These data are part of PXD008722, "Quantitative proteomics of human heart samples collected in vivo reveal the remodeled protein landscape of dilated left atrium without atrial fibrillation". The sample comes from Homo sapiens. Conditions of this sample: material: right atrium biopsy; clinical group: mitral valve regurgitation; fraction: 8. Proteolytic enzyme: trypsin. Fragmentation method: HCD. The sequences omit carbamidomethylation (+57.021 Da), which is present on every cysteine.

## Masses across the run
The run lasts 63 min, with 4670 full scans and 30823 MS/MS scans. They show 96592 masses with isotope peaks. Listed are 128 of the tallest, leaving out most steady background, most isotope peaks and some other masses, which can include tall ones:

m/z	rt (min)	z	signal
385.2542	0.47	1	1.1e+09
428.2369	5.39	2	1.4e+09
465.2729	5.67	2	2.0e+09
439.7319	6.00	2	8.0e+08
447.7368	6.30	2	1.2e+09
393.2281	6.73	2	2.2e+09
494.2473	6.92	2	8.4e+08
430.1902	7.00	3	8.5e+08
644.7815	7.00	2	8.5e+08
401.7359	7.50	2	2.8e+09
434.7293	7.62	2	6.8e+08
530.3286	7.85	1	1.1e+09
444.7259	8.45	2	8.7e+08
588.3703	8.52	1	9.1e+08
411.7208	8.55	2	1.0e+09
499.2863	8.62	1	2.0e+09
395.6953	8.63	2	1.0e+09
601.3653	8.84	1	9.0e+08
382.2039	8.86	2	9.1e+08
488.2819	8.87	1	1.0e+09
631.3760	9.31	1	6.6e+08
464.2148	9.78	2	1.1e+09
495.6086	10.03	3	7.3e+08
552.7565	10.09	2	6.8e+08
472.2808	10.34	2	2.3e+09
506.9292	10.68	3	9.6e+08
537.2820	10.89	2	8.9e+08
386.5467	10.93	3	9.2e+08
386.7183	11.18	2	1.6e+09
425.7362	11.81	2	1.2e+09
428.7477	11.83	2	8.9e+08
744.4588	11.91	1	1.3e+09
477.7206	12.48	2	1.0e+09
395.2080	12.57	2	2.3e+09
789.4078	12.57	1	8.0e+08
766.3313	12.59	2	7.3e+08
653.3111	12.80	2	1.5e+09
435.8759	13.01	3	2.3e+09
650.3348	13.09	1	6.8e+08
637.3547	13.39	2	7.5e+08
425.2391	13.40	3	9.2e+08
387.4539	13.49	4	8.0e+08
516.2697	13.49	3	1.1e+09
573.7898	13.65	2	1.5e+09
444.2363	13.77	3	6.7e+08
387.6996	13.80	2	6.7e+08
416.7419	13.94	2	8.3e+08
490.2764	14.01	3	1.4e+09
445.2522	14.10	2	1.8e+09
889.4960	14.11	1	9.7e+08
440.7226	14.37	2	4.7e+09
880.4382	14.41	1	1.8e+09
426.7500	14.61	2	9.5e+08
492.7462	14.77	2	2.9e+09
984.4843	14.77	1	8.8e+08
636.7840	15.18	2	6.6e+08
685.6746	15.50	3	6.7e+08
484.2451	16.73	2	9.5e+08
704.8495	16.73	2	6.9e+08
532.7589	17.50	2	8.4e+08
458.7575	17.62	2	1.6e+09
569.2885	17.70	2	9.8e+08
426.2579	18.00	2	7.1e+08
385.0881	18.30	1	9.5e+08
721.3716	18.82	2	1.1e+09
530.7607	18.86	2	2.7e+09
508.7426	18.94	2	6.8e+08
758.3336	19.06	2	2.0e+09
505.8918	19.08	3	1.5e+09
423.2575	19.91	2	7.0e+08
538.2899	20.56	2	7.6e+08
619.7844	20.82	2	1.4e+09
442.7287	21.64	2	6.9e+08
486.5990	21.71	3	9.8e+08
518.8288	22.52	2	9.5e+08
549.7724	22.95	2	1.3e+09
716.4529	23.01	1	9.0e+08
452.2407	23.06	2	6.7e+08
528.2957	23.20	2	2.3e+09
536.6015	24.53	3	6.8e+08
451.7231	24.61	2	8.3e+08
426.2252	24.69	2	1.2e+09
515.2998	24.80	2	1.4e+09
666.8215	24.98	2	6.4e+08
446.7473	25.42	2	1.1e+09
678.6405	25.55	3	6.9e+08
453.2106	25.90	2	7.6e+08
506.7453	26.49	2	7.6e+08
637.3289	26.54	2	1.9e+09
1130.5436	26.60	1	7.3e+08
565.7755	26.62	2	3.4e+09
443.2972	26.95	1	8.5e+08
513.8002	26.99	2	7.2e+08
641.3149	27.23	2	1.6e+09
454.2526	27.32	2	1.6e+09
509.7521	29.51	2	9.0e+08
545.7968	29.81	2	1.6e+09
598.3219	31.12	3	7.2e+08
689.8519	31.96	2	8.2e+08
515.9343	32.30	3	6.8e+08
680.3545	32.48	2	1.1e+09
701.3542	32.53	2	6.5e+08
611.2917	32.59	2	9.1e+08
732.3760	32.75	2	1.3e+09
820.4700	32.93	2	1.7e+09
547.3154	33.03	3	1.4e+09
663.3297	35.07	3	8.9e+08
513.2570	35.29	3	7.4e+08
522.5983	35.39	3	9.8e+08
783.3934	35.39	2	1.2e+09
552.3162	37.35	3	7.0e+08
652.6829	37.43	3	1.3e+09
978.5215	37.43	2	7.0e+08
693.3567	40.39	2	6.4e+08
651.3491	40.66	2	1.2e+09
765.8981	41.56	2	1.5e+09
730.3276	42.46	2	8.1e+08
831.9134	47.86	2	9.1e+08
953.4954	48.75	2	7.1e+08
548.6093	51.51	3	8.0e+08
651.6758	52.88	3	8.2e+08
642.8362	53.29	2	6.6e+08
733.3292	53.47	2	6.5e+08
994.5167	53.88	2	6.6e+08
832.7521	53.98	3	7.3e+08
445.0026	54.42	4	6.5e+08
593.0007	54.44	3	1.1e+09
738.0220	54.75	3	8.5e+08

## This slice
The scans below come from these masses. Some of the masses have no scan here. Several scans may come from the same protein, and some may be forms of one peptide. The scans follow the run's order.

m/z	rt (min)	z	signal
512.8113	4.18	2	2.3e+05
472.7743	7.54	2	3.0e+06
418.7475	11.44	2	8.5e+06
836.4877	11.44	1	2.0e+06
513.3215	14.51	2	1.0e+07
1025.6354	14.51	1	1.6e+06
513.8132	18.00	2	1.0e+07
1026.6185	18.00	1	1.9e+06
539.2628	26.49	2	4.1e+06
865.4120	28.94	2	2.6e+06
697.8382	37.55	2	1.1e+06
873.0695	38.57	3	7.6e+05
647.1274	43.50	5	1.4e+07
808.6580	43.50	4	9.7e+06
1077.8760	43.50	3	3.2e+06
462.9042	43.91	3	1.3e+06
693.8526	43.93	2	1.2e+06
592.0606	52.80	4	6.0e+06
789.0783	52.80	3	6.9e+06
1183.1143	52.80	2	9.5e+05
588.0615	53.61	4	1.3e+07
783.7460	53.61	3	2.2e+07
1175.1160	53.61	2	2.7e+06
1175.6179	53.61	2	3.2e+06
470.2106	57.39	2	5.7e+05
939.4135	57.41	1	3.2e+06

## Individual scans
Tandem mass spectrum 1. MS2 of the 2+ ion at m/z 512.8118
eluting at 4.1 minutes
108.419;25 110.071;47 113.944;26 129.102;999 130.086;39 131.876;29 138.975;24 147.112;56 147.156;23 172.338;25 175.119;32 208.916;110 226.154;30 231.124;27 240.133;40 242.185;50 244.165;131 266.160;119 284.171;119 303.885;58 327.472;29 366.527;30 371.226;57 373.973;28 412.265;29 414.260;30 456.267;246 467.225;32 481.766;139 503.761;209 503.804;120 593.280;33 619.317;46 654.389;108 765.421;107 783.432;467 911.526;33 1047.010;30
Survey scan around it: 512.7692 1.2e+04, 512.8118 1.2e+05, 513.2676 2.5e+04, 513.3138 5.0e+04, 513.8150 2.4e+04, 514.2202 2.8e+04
Peptide: LKELEKHK, very strong, 99%
Protein: Dynactin subunit 1 (DCTN1, Q14203)
Identified fragments:
110.07: imm. H
129.10: y1-18
130.09: y1-17
147.11: y1
242.19: b2
266.16: y2-18
284.17: y2
371.23: b3
412.27: y3
456.27: y7^2
503.80: parent-18^2
654.39: y5
765.42: y6-18
783.43: y6
911.53: y7

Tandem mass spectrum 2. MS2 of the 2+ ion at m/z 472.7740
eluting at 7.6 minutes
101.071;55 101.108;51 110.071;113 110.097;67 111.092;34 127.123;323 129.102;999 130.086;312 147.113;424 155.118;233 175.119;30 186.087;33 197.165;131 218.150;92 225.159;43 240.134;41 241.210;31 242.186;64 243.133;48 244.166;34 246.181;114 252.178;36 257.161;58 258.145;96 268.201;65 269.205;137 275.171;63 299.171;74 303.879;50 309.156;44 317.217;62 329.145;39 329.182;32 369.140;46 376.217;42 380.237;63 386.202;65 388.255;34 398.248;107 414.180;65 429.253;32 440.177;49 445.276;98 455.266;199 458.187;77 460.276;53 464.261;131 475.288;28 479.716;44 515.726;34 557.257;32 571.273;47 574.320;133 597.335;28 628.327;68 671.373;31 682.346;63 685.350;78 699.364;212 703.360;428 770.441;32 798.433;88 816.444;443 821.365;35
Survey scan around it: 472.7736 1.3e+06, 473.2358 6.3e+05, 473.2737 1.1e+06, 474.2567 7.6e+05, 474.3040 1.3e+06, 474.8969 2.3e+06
Peptide: KLEEGAAVK, very strong, 99%
Protein: CapZ-interacting protein (RCSD1, Q6JBY9)
Identified fragments:
101.11: a1
129.10: y1-18
130.09: y1-17
147.11: y1
225.16: b2-17
242.19: b2
243.13: int. LE
246.18: y2
299.17: int. GAAV
317.22: y3
329.15: int. EGAA
388.26: y4
445.28: y5
464.26: parent-17^2
574.32: y6
628.33: b6
671.37: a7
685.35: y7-18
699.36: b7
703.36: y7
770.44: a8
798.43: b8
816.44: y8

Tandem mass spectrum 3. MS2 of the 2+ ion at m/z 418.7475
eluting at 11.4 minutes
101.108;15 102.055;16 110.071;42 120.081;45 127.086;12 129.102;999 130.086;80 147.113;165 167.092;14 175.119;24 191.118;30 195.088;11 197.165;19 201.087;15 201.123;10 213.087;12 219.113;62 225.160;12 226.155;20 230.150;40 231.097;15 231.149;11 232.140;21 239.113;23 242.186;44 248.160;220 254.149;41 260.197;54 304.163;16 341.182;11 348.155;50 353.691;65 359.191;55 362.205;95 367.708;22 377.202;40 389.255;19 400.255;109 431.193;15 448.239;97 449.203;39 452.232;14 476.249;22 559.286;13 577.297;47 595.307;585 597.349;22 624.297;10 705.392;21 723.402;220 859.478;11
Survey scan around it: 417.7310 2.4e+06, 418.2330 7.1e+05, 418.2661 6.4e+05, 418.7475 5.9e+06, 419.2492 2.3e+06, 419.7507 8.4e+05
Peptide: IKFAETK, very strong, 99%
Protein: Dynactin subunit 1 (DCTN1, Q14203)
Identified fragments:
101.11: imm. K
102.06: imm. E
120.08: imm. F
129.10: y1-18
130.09: y1-17
147.11: y1
191.12: int. FA-28
201.09: int. AE
213.09: int. ET-18
219.11: int. FA
225.16: b2-17
230.15: y2-18
231.10: int. ET
242.19: b2
248.16: y2
348.16: int. FAE
353.69: y6-17^2
359.19: y3-18
362.21: y6^2
377.20: y3
389.26: b3
448.24: y4
449.20: int. FAET
476.25: int. KFAE
577.30: y5-18
595.31: y5
705.39: y6-18
723.40: y6

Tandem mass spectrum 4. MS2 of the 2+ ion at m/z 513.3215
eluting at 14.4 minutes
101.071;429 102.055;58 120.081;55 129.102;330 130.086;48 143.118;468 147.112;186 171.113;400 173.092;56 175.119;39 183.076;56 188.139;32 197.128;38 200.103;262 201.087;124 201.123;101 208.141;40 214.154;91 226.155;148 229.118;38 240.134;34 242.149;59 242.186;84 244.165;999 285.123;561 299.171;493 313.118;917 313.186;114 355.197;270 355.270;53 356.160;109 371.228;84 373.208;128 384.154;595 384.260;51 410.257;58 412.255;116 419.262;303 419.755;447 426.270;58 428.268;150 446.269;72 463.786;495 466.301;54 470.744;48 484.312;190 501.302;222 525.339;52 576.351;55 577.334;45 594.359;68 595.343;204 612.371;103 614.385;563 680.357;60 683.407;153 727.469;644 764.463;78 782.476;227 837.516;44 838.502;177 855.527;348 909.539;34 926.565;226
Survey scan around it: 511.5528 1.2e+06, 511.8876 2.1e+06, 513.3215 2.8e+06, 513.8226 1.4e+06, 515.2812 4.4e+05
Peptide: VAQILKEPK, very strong, 99%
Protein: ATP synthase peripheral stalk subunit OSCP, mitochondrial (ATP5PO, P48047)
Identified fragments:
101.07: imm. Q
102.06: imm. E
129.10: y1-18
130.09: y1-17
143.12: a2
147.11: y1
171.11: b2
200.10: int. AQ
226.16: y2-18
242.15: y4-18^2
242.19: int. LK
244.17: y2
299.17: b3
313.19: int. AQI
355.20: y3-18
355.27: int. ILK
371.23: int. LKE
373.21: y3
384.26: a4
412.26: b4
419.26: y7-18^2
419.76: y7-17^2
426.27: int. AQIL
428.27: y7^2
463.79: y8^2
484.31: int. ILKE
501.30: y4
525.34: b5
614.39: y5
727.47: y6
764.46: b7-18
782.48: b7
837.52: y7-18
838.50: y7-17
855.53: y7
909.54: y8-17
926.57: y8

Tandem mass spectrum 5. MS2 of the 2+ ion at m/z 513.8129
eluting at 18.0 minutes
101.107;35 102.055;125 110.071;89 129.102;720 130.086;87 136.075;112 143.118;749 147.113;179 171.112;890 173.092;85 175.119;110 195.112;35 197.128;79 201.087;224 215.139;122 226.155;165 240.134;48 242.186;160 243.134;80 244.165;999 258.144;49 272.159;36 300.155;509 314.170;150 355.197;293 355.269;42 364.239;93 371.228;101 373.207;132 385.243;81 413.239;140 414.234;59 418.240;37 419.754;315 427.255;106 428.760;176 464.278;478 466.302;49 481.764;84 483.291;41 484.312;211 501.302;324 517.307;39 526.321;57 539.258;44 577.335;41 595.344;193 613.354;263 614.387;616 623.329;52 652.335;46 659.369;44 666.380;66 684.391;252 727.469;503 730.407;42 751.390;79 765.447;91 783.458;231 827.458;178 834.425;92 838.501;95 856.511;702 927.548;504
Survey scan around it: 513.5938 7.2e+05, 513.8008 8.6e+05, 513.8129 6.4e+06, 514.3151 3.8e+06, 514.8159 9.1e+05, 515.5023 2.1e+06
Against scan 4, the neutral mass is about 0.98 Da heavier. Recurring here: that scan's b2, y1, y2, y3, y4, y5 and y6. Moved by the same mass: that scan's b3 to 300.16, b4 to 413.24, b5 to 526.32, b7 to 783.46, y7 to 856.51.
Peptide: VAQ[Deamidated]ILKEPK, very strong, 99%
Protein: ATP synthase peripheral stalk subunit OSCP, mitochondrial (ATP5PO, P48047)
Identified fragments:
101.11: imm. K
102.06: imm. E
129.10: y1-18
130.09: y1-17
143.12: a2
147.11: y1
171.11: b2
173.09: int. AQ[Deamidated]-28
201.09: int. AQ[Deamidated]
215.14: int. Q[Deamidated]I-28
226.16: y2-18
240.13: int. KE-18
242.19: int. LK
243.13: int. Q[Deamidated]I
244.17: y2
258.14: int. KE
272.16: a3
300.16: b3
314.17: int. AQ[Deamidated]I
355.20: y3-18
355.27: int. ILK
364.24: y6^2
371.23: int. LKE
373.21: y3
385.24: a4
413.24: b4
419.75: y7-18^2
427.26: int. AQ[Deamidated]IL
428.76: y7^2
464.28: y8^2
483.29: y4-18
484.31: int. Q[Deamidated]ILK
501.30: y4
526.32: b5
614.39: y5
727.47: y6
765.45: b7-18
783.46: b7
838.50: y7-18
856.51: y7
927.55: y8

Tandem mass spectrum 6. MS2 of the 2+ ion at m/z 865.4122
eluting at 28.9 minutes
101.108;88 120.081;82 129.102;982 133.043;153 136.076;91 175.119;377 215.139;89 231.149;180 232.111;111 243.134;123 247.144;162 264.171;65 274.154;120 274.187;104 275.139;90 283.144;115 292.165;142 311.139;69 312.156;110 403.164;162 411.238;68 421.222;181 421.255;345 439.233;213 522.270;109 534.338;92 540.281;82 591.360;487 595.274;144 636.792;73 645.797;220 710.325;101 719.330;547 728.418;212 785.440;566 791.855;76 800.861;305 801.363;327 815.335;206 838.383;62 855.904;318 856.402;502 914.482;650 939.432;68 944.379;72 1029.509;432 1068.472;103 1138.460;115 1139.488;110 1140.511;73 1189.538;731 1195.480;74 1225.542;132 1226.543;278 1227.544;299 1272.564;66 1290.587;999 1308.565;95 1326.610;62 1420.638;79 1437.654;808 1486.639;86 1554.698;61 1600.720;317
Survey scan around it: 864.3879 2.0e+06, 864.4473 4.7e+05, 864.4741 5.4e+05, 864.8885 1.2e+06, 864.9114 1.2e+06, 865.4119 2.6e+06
Peptide: KYFTCDEGHGIFVR at M+1, very strong, 99%
Protein: Dynactin subunit 1 (DCTN1, Q14203)
Identified fragments:
101.11: a1
120.08: imm. F
133.04: imm. C(cam)
136.08: imm. Y
175.12: y1
247.14: int. FV
264.17: a2
274.15: b2-18
274.19: y2
275.14: b2-17
283.14: int. YF-28
292.17: b2
311.14: int. YF
411.24: a3
421.22: b3-18
421.26: y3
439.23: b3
522.27: b4-18
534.34: y4
540.28: b4
591.36: y5
595.27: y10^2
636.79: y11-18^2
645.80: y11^2
710.33: y12-18^2
719.33: y12^2
728.42: y6
785.44: y7
791.86: y13-18^2
800.86: y13^2
801.36: y13^2+i
815.34: b6
855.90: parent-18^2
856.40: parent-17^2
914.48: y8
944.38: b7
1029.51: y9
1138.46: b9
1189.54: y10
1195.48: b10
1290.59: y11
1308.57: b11
1420.64: y12-17
1437.65: y12
1554.70: b13
1600.72: y13

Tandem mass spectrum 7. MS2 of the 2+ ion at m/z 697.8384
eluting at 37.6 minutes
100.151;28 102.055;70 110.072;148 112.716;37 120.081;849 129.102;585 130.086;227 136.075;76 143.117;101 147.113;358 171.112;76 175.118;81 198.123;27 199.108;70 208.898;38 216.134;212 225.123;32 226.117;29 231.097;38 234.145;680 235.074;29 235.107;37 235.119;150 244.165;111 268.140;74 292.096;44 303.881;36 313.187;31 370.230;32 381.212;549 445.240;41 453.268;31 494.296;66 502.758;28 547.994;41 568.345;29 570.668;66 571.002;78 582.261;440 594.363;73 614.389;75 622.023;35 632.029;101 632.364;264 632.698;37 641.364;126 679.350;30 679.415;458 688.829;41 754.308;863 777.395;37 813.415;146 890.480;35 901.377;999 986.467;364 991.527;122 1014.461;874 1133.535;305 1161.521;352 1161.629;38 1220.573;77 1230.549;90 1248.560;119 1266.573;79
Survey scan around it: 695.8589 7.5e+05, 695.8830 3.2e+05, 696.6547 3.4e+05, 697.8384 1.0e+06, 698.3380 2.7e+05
Peptide: [Gln->pyro-Glu]-QRAQDGDFIFSK, very strong, 99%
Protein: Prostaglandin F2 receptor negative regulator (PTGFRN, Q9P2B2)
Identified fragments:
120.08: imm. F
129.10: y1-18
130.09: y1-17
147.11: y1
216.13: y2-18
234.15: y2
235.11: int. FS
268.14: b2
381.21: y3
494.30: y4
582.26: b5
641.36: y5
688.83: parent-18^2
754.31: b7
813.42: y7
901.38: b8
986.47: a9
1014.46: b9
1133.54: a10
1161.52: b10
1220.57: a11
1230.55: b11-18
1248.56: b11

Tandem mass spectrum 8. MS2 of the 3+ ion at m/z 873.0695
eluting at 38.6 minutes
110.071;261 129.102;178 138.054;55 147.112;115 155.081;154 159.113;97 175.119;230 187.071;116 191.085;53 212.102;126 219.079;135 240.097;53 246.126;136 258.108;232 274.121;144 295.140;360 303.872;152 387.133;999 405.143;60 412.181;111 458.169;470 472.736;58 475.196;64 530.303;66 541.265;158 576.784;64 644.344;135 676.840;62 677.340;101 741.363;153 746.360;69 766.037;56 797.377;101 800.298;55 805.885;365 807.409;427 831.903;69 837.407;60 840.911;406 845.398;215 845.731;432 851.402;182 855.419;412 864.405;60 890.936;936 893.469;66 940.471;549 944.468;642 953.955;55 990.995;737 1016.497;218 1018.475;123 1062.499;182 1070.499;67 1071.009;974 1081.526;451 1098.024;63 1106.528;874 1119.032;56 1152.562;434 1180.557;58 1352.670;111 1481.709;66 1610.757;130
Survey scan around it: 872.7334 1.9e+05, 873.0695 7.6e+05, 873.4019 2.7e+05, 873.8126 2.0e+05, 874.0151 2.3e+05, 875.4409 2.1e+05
Peptide: EGAM[Oxidation]ACTVAVEESIAHHYNNQIR at M+1, very strong, 99%
Protein: NADPH-dependent 3-demethoxyubiquinone 3-hydroxylase, mitochondrial (COQ7, Q99807)
Identified fragments:
110.07: imm. H
175.12: y1
187.07: b2
191.09: int. AM[Oxidation]-28
219.08: int. AM[Oxidation]
240.10: b3-18
258.11: b3
387.13: b4-18
405.14: b4
412.18: b5-64
458.17: b5-18
472.74: y7^2
530.30: y4
541.27: y8^2
576.78: y9^2
644.34: y5
676.84: y11^2
677.34: y11^2+i
741.36: y12^2
797.38: y13-17^2
805.89: y13^2
807.41: y6
851.40: parent-64^3
855.42: y14^2
890.94: y15^2
940.47: y16^2
944.47: y7
991.00: y17^2
1062.50: y18-17^2
1071.01: y18^2
1081.53: y8
1098.02: y19-17^2
1106.53: y19^2
1152.56: y9
1352.67: y11
1481.71: y12
1610.76: y13

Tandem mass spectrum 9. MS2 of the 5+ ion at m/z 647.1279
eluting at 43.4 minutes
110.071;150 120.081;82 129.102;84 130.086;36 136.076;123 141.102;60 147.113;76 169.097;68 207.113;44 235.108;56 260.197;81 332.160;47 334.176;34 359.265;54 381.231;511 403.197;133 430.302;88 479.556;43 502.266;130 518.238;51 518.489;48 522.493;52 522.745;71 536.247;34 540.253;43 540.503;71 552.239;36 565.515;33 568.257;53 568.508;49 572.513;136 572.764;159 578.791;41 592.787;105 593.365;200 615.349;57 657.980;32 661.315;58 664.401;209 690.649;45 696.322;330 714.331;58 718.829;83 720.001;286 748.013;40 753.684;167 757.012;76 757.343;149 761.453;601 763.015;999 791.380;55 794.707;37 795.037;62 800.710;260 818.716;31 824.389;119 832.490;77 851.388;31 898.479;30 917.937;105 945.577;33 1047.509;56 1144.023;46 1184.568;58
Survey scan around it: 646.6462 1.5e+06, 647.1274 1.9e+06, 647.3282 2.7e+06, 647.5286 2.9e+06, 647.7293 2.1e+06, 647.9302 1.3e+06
Peptide: KFRDEELEHHDIGLDHDAELAPAYAVLK, very strong, 99%
Protein: NADPH-dependent 3-demethoxyubiquinone 3-hydroxylase, mitochondrial (COQ7, Q99807)
Identified fragments:
110.07: imm. H
120.08: imm. F
129.10: y1-18
130.09: y1-17
136.08: imm. Y
141.10: int. AP-28
147.11: y1
169.10: int. AP
207.11: int. AY-28
235.11: int. AY
260.20: y2
332.16: int. PAY
334.18: int. YAV
359.27: y3
381.23: y7^2
403.20: b6^2
430.30: y4
479.56: b11^3
502.27: int. PAYAV
592.79: b9^2
593.37: y5
615.35: int. PAYAVL
657.98: b16^3
661.32: b10^2
664.40: y6
696.32: b17^3
718.83: b11^2
720.00: b18^3
761.45: y7
763.02: b19^3
800.71: b20^3
824.39: b21^3
832.49: y8
898.48: y17^2
917.94: b15^2
945.58: y9
1047.51: b8
1144.02: b19^2
1184.57: b9

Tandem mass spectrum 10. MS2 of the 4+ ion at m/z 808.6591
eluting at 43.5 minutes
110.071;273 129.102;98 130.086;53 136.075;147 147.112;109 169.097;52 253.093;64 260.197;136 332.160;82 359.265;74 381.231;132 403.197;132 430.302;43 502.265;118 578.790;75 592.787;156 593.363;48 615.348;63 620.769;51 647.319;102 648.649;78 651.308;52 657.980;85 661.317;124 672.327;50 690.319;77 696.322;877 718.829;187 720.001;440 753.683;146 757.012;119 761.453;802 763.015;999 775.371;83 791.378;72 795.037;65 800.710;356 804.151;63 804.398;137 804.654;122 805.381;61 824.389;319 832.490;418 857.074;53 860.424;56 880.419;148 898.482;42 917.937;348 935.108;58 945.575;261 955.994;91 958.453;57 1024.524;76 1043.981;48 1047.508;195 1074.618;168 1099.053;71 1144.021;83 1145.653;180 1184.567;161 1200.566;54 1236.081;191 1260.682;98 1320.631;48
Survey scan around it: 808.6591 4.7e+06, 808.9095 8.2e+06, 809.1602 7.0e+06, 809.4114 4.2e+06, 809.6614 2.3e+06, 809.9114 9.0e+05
The same neutral mass as scan 9, in a different charge state and at about the same time. Shared peaks include scan 9's y3, y4, y5, y7, y7^2, y8, y9 and y17^2.
Peptide: KFRDEELEHHDIGLDHDAELAPAYAVLK, very strong, 99%
Protein: NADPH-dependent 3-demethoxyubiquinone 3-hydroxylase, mitochondrial (COQ7, Q99807)
Identified fragments:
110.07: imm. H
129.10: y1-18
130.09: y1-17
136.08: imm. Y
147.11: y1
169.10: int. AP
253.09: int. HD
260.20: y2
332.16: int. PAY
359.27: y3
381.23: y7^2
403.20: b6^2
430.30: y4
502.27: int. PAYAV
592.79: b9^2
593.36: y5
615.35: int. PAYAVL
657.98: b16^3
661.32: b10^2
696.32: b17^3
718.83: b11^2
720.00: b18^3
761.45: y7
763.02: b19^3
775.37: b12^2
800.71: b20^3
804.15: parent-18^4
804.40: parent-17^4
804.65: parent-17^4+i
805.38: b6
824.39: b21^3
832.49: y8
860.42: b14^2
880.42: b23^3
898.48: y17^2
917.94: b15^2
945.58: y9
955.99: y18^2
958.45: b25^3
1024.52: y19^2
1043.98: b17^2
1047.51: b8
1074.62: y10
1144.02: b19^2
1145.65: y11
1184.57: b9
1200.57: b20^2
1236.08: b21^2
1260.68: y12

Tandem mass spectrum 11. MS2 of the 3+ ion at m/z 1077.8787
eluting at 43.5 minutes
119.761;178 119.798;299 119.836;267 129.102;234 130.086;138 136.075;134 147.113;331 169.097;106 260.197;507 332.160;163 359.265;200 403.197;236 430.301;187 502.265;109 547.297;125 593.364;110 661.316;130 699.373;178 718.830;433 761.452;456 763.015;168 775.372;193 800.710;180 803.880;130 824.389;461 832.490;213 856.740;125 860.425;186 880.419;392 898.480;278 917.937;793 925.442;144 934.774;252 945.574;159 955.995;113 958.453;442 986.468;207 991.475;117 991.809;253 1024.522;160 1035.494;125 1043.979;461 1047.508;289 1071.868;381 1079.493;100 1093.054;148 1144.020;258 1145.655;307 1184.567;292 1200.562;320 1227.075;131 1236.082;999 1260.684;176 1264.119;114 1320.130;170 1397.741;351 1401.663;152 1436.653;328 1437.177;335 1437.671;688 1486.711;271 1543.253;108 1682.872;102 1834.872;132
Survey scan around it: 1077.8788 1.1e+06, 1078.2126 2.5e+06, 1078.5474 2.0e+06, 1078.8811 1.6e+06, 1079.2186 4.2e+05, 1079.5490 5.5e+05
The same neutral mass as scan 10, in a different charge state and at about the same time. Recurring here: that scan's y7, y8, y9, y11, y12, y17^2, y18^2 and y19^2.
Peptide: KFRDEELEHHDIGLDHDAELAPAYAVLK, very strong, 99%
Protein: NADPH-dependent 3-demethoxyubiquinone 3-hydroxylase, mitochondrial (COQ7, Q99807)
Identified fragments:
129.10: y1-18
130.09: y1-17
136.08: imm. Y
147.11: y1
169.10: int. AP
260.20: y2
332.16: int. PAY
359.27: y3
403.20: b6^2
430.30: y4
502.27: int. PAYAV
547.30: b4
593.36: y5
661.32: b10^2
699.37: y13^2
718.83: b11^2
761.45: y7
775.37: b12^2
803.88: b13^2
832.49: y8
860.43: b14^2
898.48: y17^2
917.94: b15^2
945.57: y9
956.00: y18^2
986.47: b16^2
1024.52: y19^2
1043.98: b17^2
1047.51: b8
1071.87: parent-18^3
1079.49: b18^2
1093.05: y20^2
1144.02: b19^2
1145.66: y11
1184.57: b9
1200.56: b20^2
1227.08: b21-18^2
1236.08: b21^2
1260.68: y12
1320.13: b23^2
1397.74: y13
1401.66: b24^2
1436.65: b11
1437.18: b25^2
1437.67: b25^2+i
1486.71: b26^2
1543.25: b27^2
1682.87: y16
1834.87: b15

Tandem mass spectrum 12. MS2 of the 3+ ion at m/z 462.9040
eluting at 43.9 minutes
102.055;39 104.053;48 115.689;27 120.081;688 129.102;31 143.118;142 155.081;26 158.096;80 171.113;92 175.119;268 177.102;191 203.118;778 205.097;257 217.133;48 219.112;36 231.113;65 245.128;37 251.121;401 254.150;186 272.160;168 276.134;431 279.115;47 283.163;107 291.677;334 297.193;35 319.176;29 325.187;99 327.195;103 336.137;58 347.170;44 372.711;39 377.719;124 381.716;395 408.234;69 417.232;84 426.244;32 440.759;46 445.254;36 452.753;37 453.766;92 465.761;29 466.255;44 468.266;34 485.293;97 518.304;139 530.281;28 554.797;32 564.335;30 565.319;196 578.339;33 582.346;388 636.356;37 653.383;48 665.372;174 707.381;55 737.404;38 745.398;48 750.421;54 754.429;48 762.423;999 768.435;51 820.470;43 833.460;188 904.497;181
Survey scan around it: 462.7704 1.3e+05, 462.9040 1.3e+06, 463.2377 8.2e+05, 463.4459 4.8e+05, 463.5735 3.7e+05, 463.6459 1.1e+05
Peptide: FMGFAAPFTNKR, very strong, 99%
Protein: Coenzyme Q-binding protein COQ10 homolog A, mitochondrial (COQ10A, Q96MF6)
Identified fragments:
104.05: imm. M
120.08: imm. F
175.12: y1
177.10: int. GF-28
205.10: int. GF
217.13: int. PF-28
219.11: int. FA
245.13: int. PF
251.12: a2
276.13: int. GFA
279.12: b2
336.14: b3
347.17: int. GFAA
372.71: y6-18^2
381.72: y6^2
417.23: y7^2
452.75: y8^2
518.30: y4
554.80: y10^2
665.37: y5
745.40: y6-17
762.42: y6
833.46: y7
904.50: y8

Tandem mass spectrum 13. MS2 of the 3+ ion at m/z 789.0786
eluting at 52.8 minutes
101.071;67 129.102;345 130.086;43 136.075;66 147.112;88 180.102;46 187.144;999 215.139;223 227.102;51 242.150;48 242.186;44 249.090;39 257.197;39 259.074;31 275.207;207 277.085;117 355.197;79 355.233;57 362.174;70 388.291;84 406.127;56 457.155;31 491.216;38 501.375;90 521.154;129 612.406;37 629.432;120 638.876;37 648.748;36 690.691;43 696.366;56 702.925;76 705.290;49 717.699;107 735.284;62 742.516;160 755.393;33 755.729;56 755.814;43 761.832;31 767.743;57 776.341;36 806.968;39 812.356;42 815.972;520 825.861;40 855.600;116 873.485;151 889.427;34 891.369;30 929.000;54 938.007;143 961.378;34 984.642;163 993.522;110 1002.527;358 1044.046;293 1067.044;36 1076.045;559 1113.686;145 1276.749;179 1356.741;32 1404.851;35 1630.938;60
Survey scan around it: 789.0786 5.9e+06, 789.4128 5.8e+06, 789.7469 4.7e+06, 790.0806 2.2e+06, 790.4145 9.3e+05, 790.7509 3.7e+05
Peptide: TLM[Oxidation]EEDPEKYEELLQLIKK, very strong, 99%
Protein: NADPH-dependent 3-demethoxyubiquinone 3-hydroxylase, mitochondrial (COQ7, Q99807)
Identified fragments:
101.07: imm. Q
129.10: y1-18
130.09: y1-17
136.08: imm. Y
147.11: y1
187.14: a2
215.14: b2
227.10: int. PE
242.15: int. LQ
242.19: int. IK
249.09: int. M[Oxidation]E-28
257.20: y2-18
259.07: int. M[Oxidation]E-18
275.21: y2
277.09: int. M[Oxidation]E
355.20: int. PEK
355.23: int. LLQ
362.17: b3
388.29: y3
406.13: int. M[Oxidation]EE
491.22: b4
501.38: y4
521.15: int. M[Oxidation]EED
612.41: y5-17
629.43: y5
638.88: y10^2
702.93: y11^2
717.70: y17^3
735.28: b6
742.52: y6
755.39: y18^3
755.73: y18^3+i
755.81: b12^2
767.74: parent-64^3
776.34: int. PEKYEE
806.97: y13-18^2
812.36: b13^2
815.97: y13^2
855.60: y7
873.49: y14^2
929.00: y15-18^2
938.01: y15^2
961.38: b8
984.64: y8
993.52: y16-18^2
1002.53: y16^2
1044.05: y17-64^2
1067.04: y17-18^2
1076.05: y17^2
1113.69: y9
1276.75: y10
1404.85: y11
1630.94: y13

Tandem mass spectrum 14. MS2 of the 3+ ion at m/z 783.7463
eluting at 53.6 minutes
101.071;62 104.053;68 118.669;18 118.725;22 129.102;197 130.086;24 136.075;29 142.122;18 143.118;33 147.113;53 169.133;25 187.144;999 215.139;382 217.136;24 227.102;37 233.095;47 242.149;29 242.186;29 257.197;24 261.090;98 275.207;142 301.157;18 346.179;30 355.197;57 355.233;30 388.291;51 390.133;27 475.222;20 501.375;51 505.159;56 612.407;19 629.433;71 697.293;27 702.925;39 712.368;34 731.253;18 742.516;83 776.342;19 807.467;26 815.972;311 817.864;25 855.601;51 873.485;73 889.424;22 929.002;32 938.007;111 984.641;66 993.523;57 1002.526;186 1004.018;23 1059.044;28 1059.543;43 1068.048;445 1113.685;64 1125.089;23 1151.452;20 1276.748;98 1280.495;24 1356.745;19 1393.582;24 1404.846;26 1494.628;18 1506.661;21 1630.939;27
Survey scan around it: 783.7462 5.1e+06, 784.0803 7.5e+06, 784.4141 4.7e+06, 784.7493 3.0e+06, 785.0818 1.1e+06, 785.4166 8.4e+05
Relative to scan 13, this peptide measures about 16.00 Da lighter. Recurring here: scan 13's y10, y11, y11^2, y13, y13^2, y14^2, y15^2 and y16^2. Moved by the same mass, divided by the ion's charge: that scan's b3 to 346.18, b4 to 475.22, y17^2 to 1068.05, y17^3 to 712.37.
Peptide: TLMEEDPEKYEELLQLIKK, very strong, 99%
Protein: NADPH-dependent 3-demethoxyubiquinone 3-hydroxylase, mitochondrial (COQ7, Q99807)
Identified fragments:
101.07: imm. Q
104.05: imm. M
129.10: y1-18
130.09: y1-17
136.08: imm. Y
147.11: y1
187.14: a2
215.14: b2
227.10: int. PE
233.10: int. ME-28
242.15: int. LQ
242.19: int. IK
257.20: y2-18
261.09: int. ME
275.21: y2
346.18: b3
355.20: int. PEK
355.23: int. LLQ
388.29: y3
390.13: int. MEE
475.22: b4
501.38: y4
505.16: int. MEED
612.41: y5-17
629.43: y5
702.93: y11^2
712.37: y17^3
742.52: y6
776.34: int. PEKYEE
807.47: y13-17^2
815.97: y13^2
855.60: y7
873.49: y14^2
929.00: y15-18^2
938.01: y15^2
984.64: y8
993.52: y16-18^2
1002.53: y16^2
1059.04: y17-18^2
1059.54: y17-17^2
1068.05: y17^2
1113.69: y9
1276.75: y10
1404.85: y11
1494.63: b12
1630.94: y13

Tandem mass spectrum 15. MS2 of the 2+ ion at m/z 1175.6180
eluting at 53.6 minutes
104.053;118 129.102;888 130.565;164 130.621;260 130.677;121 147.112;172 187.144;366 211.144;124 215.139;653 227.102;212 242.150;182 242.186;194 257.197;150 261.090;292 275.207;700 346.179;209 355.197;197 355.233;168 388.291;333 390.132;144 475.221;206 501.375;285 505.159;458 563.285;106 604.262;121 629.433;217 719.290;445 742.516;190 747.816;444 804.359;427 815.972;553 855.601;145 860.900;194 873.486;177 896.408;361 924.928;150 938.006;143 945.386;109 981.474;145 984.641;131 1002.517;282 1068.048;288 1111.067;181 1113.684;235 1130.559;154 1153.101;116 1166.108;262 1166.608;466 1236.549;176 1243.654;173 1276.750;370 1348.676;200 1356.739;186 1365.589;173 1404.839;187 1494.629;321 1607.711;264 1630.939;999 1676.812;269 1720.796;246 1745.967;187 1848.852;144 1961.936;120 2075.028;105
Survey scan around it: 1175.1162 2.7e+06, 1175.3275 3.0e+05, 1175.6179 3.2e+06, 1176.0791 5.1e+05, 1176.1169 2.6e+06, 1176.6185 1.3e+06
Peptide: TLMEEDPEKYEELLQLIKK at M+1, very strong, 99%
Protein: NADPH-dependent 3-demethoxyubiquinone 3-hydroxylase, mitochondrial (COQ7, Q99807)
Identified fragments:
104.05: imm. M
129.10: y1-18
147.11: y1
187.14: a2
215.14: b2
227.10: int. PE
242.15: int. LQ
242.19: int. IK
257.20: y2-18
261.09: int. ME
275.21: y2
346.18: b3
355.20: int. PEK
355.23: int. LLQ
388.29: y3
390.13: int. MEE
475.22: b4
501.38: y4
505.16: int. MEED
604.26: b5
629.43: y5
719.29: b6
742.52: y6
747.82: b12^2
804.36: b13^2
815.97: y13^2
855.60: y7
860.90: b14^2
873.49: y14^2
924.93: b15^2
938.01: y15^2
945.39: b8
981.47: b16^2
984.64: y8
1068.05: y17^2
1113.68: y9
1166.11: parent-18^2
1166.61: parent-17^2
1236.55: b10
1276.75: y10
1365.59: b11
1404.84: y11
1494.63: b12
1607.71: b13
1630.94: y13
1720.80: b14
1745.97: y14
1848.85: b15
1961.94: b16
2075.03: b17

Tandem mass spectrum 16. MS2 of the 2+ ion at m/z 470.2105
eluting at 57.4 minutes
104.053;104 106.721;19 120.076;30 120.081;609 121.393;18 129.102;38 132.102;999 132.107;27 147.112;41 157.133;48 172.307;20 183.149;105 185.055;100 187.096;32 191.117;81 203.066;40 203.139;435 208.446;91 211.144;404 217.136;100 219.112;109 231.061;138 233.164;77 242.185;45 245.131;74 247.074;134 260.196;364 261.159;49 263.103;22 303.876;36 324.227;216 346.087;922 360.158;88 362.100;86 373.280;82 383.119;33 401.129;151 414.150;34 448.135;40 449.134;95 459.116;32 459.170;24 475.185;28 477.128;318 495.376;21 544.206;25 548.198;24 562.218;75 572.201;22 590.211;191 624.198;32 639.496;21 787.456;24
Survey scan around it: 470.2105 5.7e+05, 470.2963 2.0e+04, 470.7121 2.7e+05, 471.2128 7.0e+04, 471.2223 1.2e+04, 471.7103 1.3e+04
Peptide: DDDMLFAL, very strong, 99%
Protein: Target of Myb1 membrane trafficking protein (TOM1, O60784)
Identified fragments:
104.05: imm. M
120.08: imm. F
132.10: y1
191.12: int. FA-28
203.07: a2
203.14: y2
217.14: int. ML-28
219.11: int. FA
231.06: b2
233.16: int. LF-28
245.13: int. ML
247.07: int. DM
261.16: int. LF
346.09: b3
360.16: int. DML
362.10: int. DDM
449.13: a4
459.12: b4-18
475.19: int. DDML
477.13: b4
562.22: a5
572.20: b5-18
590.21: b5

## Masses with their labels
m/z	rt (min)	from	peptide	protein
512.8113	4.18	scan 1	LKELEKHK	DCTN1
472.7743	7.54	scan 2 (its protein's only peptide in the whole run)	KLEEGAAVK	RCSD1 (rests on one peptide)
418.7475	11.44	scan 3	IKFAETK	DCTN1
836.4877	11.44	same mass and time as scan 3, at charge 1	IKFAETK	DCTN1
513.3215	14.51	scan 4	VAQILKEPK	ATP5PO
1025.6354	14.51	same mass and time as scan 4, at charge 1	VAQILKEPK	ATP5PO
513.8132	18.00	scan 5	VAQ[Deamidated]ILKEPK	ATP5PO
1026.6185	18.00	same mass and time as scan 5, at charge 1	VAQ[Deamidated]ILKEPK	ATP5PO
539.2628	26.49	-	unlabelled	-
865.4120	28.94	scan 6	KYFTCDEGHGIFVR at M+1	DCTN1
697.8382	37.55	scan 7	[Gln->pyro-Glu]-QRAQDGDFIFSK	PTGFRN
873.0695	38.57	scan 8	EGAM[Oxidation]ACTVAVEESIAHHYNNQIR at M+1	COQ7
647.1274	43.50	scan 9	KFRDEELEHHDIGLDHDAELAPAYAVLK	COQ7
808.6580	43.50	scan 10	KFRDEELEHHDIGLDHDAELAPAYAVLK	COQ7
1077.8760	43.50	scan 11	KFRDEELEHHDIGLDHDAELAPAYAVLK	COQ7
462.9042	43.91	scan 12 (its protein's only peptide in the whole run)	FMGFAAPFTNKR	COQ10A (rests on one peptide)
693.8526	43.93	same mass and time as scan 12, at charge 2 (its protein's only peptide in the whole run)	FMGFAAPFTNKR	COQ10A (rests on one peptide)
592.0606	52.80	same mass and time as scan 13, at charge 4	TLM[Oxidation]EEDPEKYEELLQLIKK	COQ7
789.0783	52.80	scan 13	TLM[Oxidation]EEDPEKYEELLQLIKK	COQ7
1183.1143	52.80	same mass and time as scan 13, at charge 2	TLM[Oxidation]EEDPEKYEELLQLIKK	COQ7
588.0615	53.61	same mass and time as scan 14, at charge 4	TLMEEDPEKYEELLQLIKK	COQ7
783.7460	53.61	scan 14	TLMEEDPEKYEELLQLIKK	COQ7
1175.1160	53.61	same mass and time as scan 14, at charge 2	TLMEEDPEKYEELLQLIKK	COQ7
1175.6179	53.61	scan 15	TLMEEDPEKYEELLQLIKK at M+1	COQ7
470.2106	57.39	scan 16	DDDMLFAL	TOM1
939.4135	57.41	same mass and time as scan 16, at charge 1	DDDMLFAL	TOM1

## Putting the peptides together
- Scans 1, 3 and 6: 3 peptides of Dynactin subunit 1 (DCTN1, Q14203). These scans cover residues 77-90, 245-252 and 557-563 of its 1278 residues.
- Scans 8, 9, 10, 11, 13, 14 and 15: 3 peptides of NADPH-dependent 3-demethoxyubiquinone 3-hydroxylase, mitochondrial (COQ7, Q99807). These scans cover residues 132-200 of its 217 residues.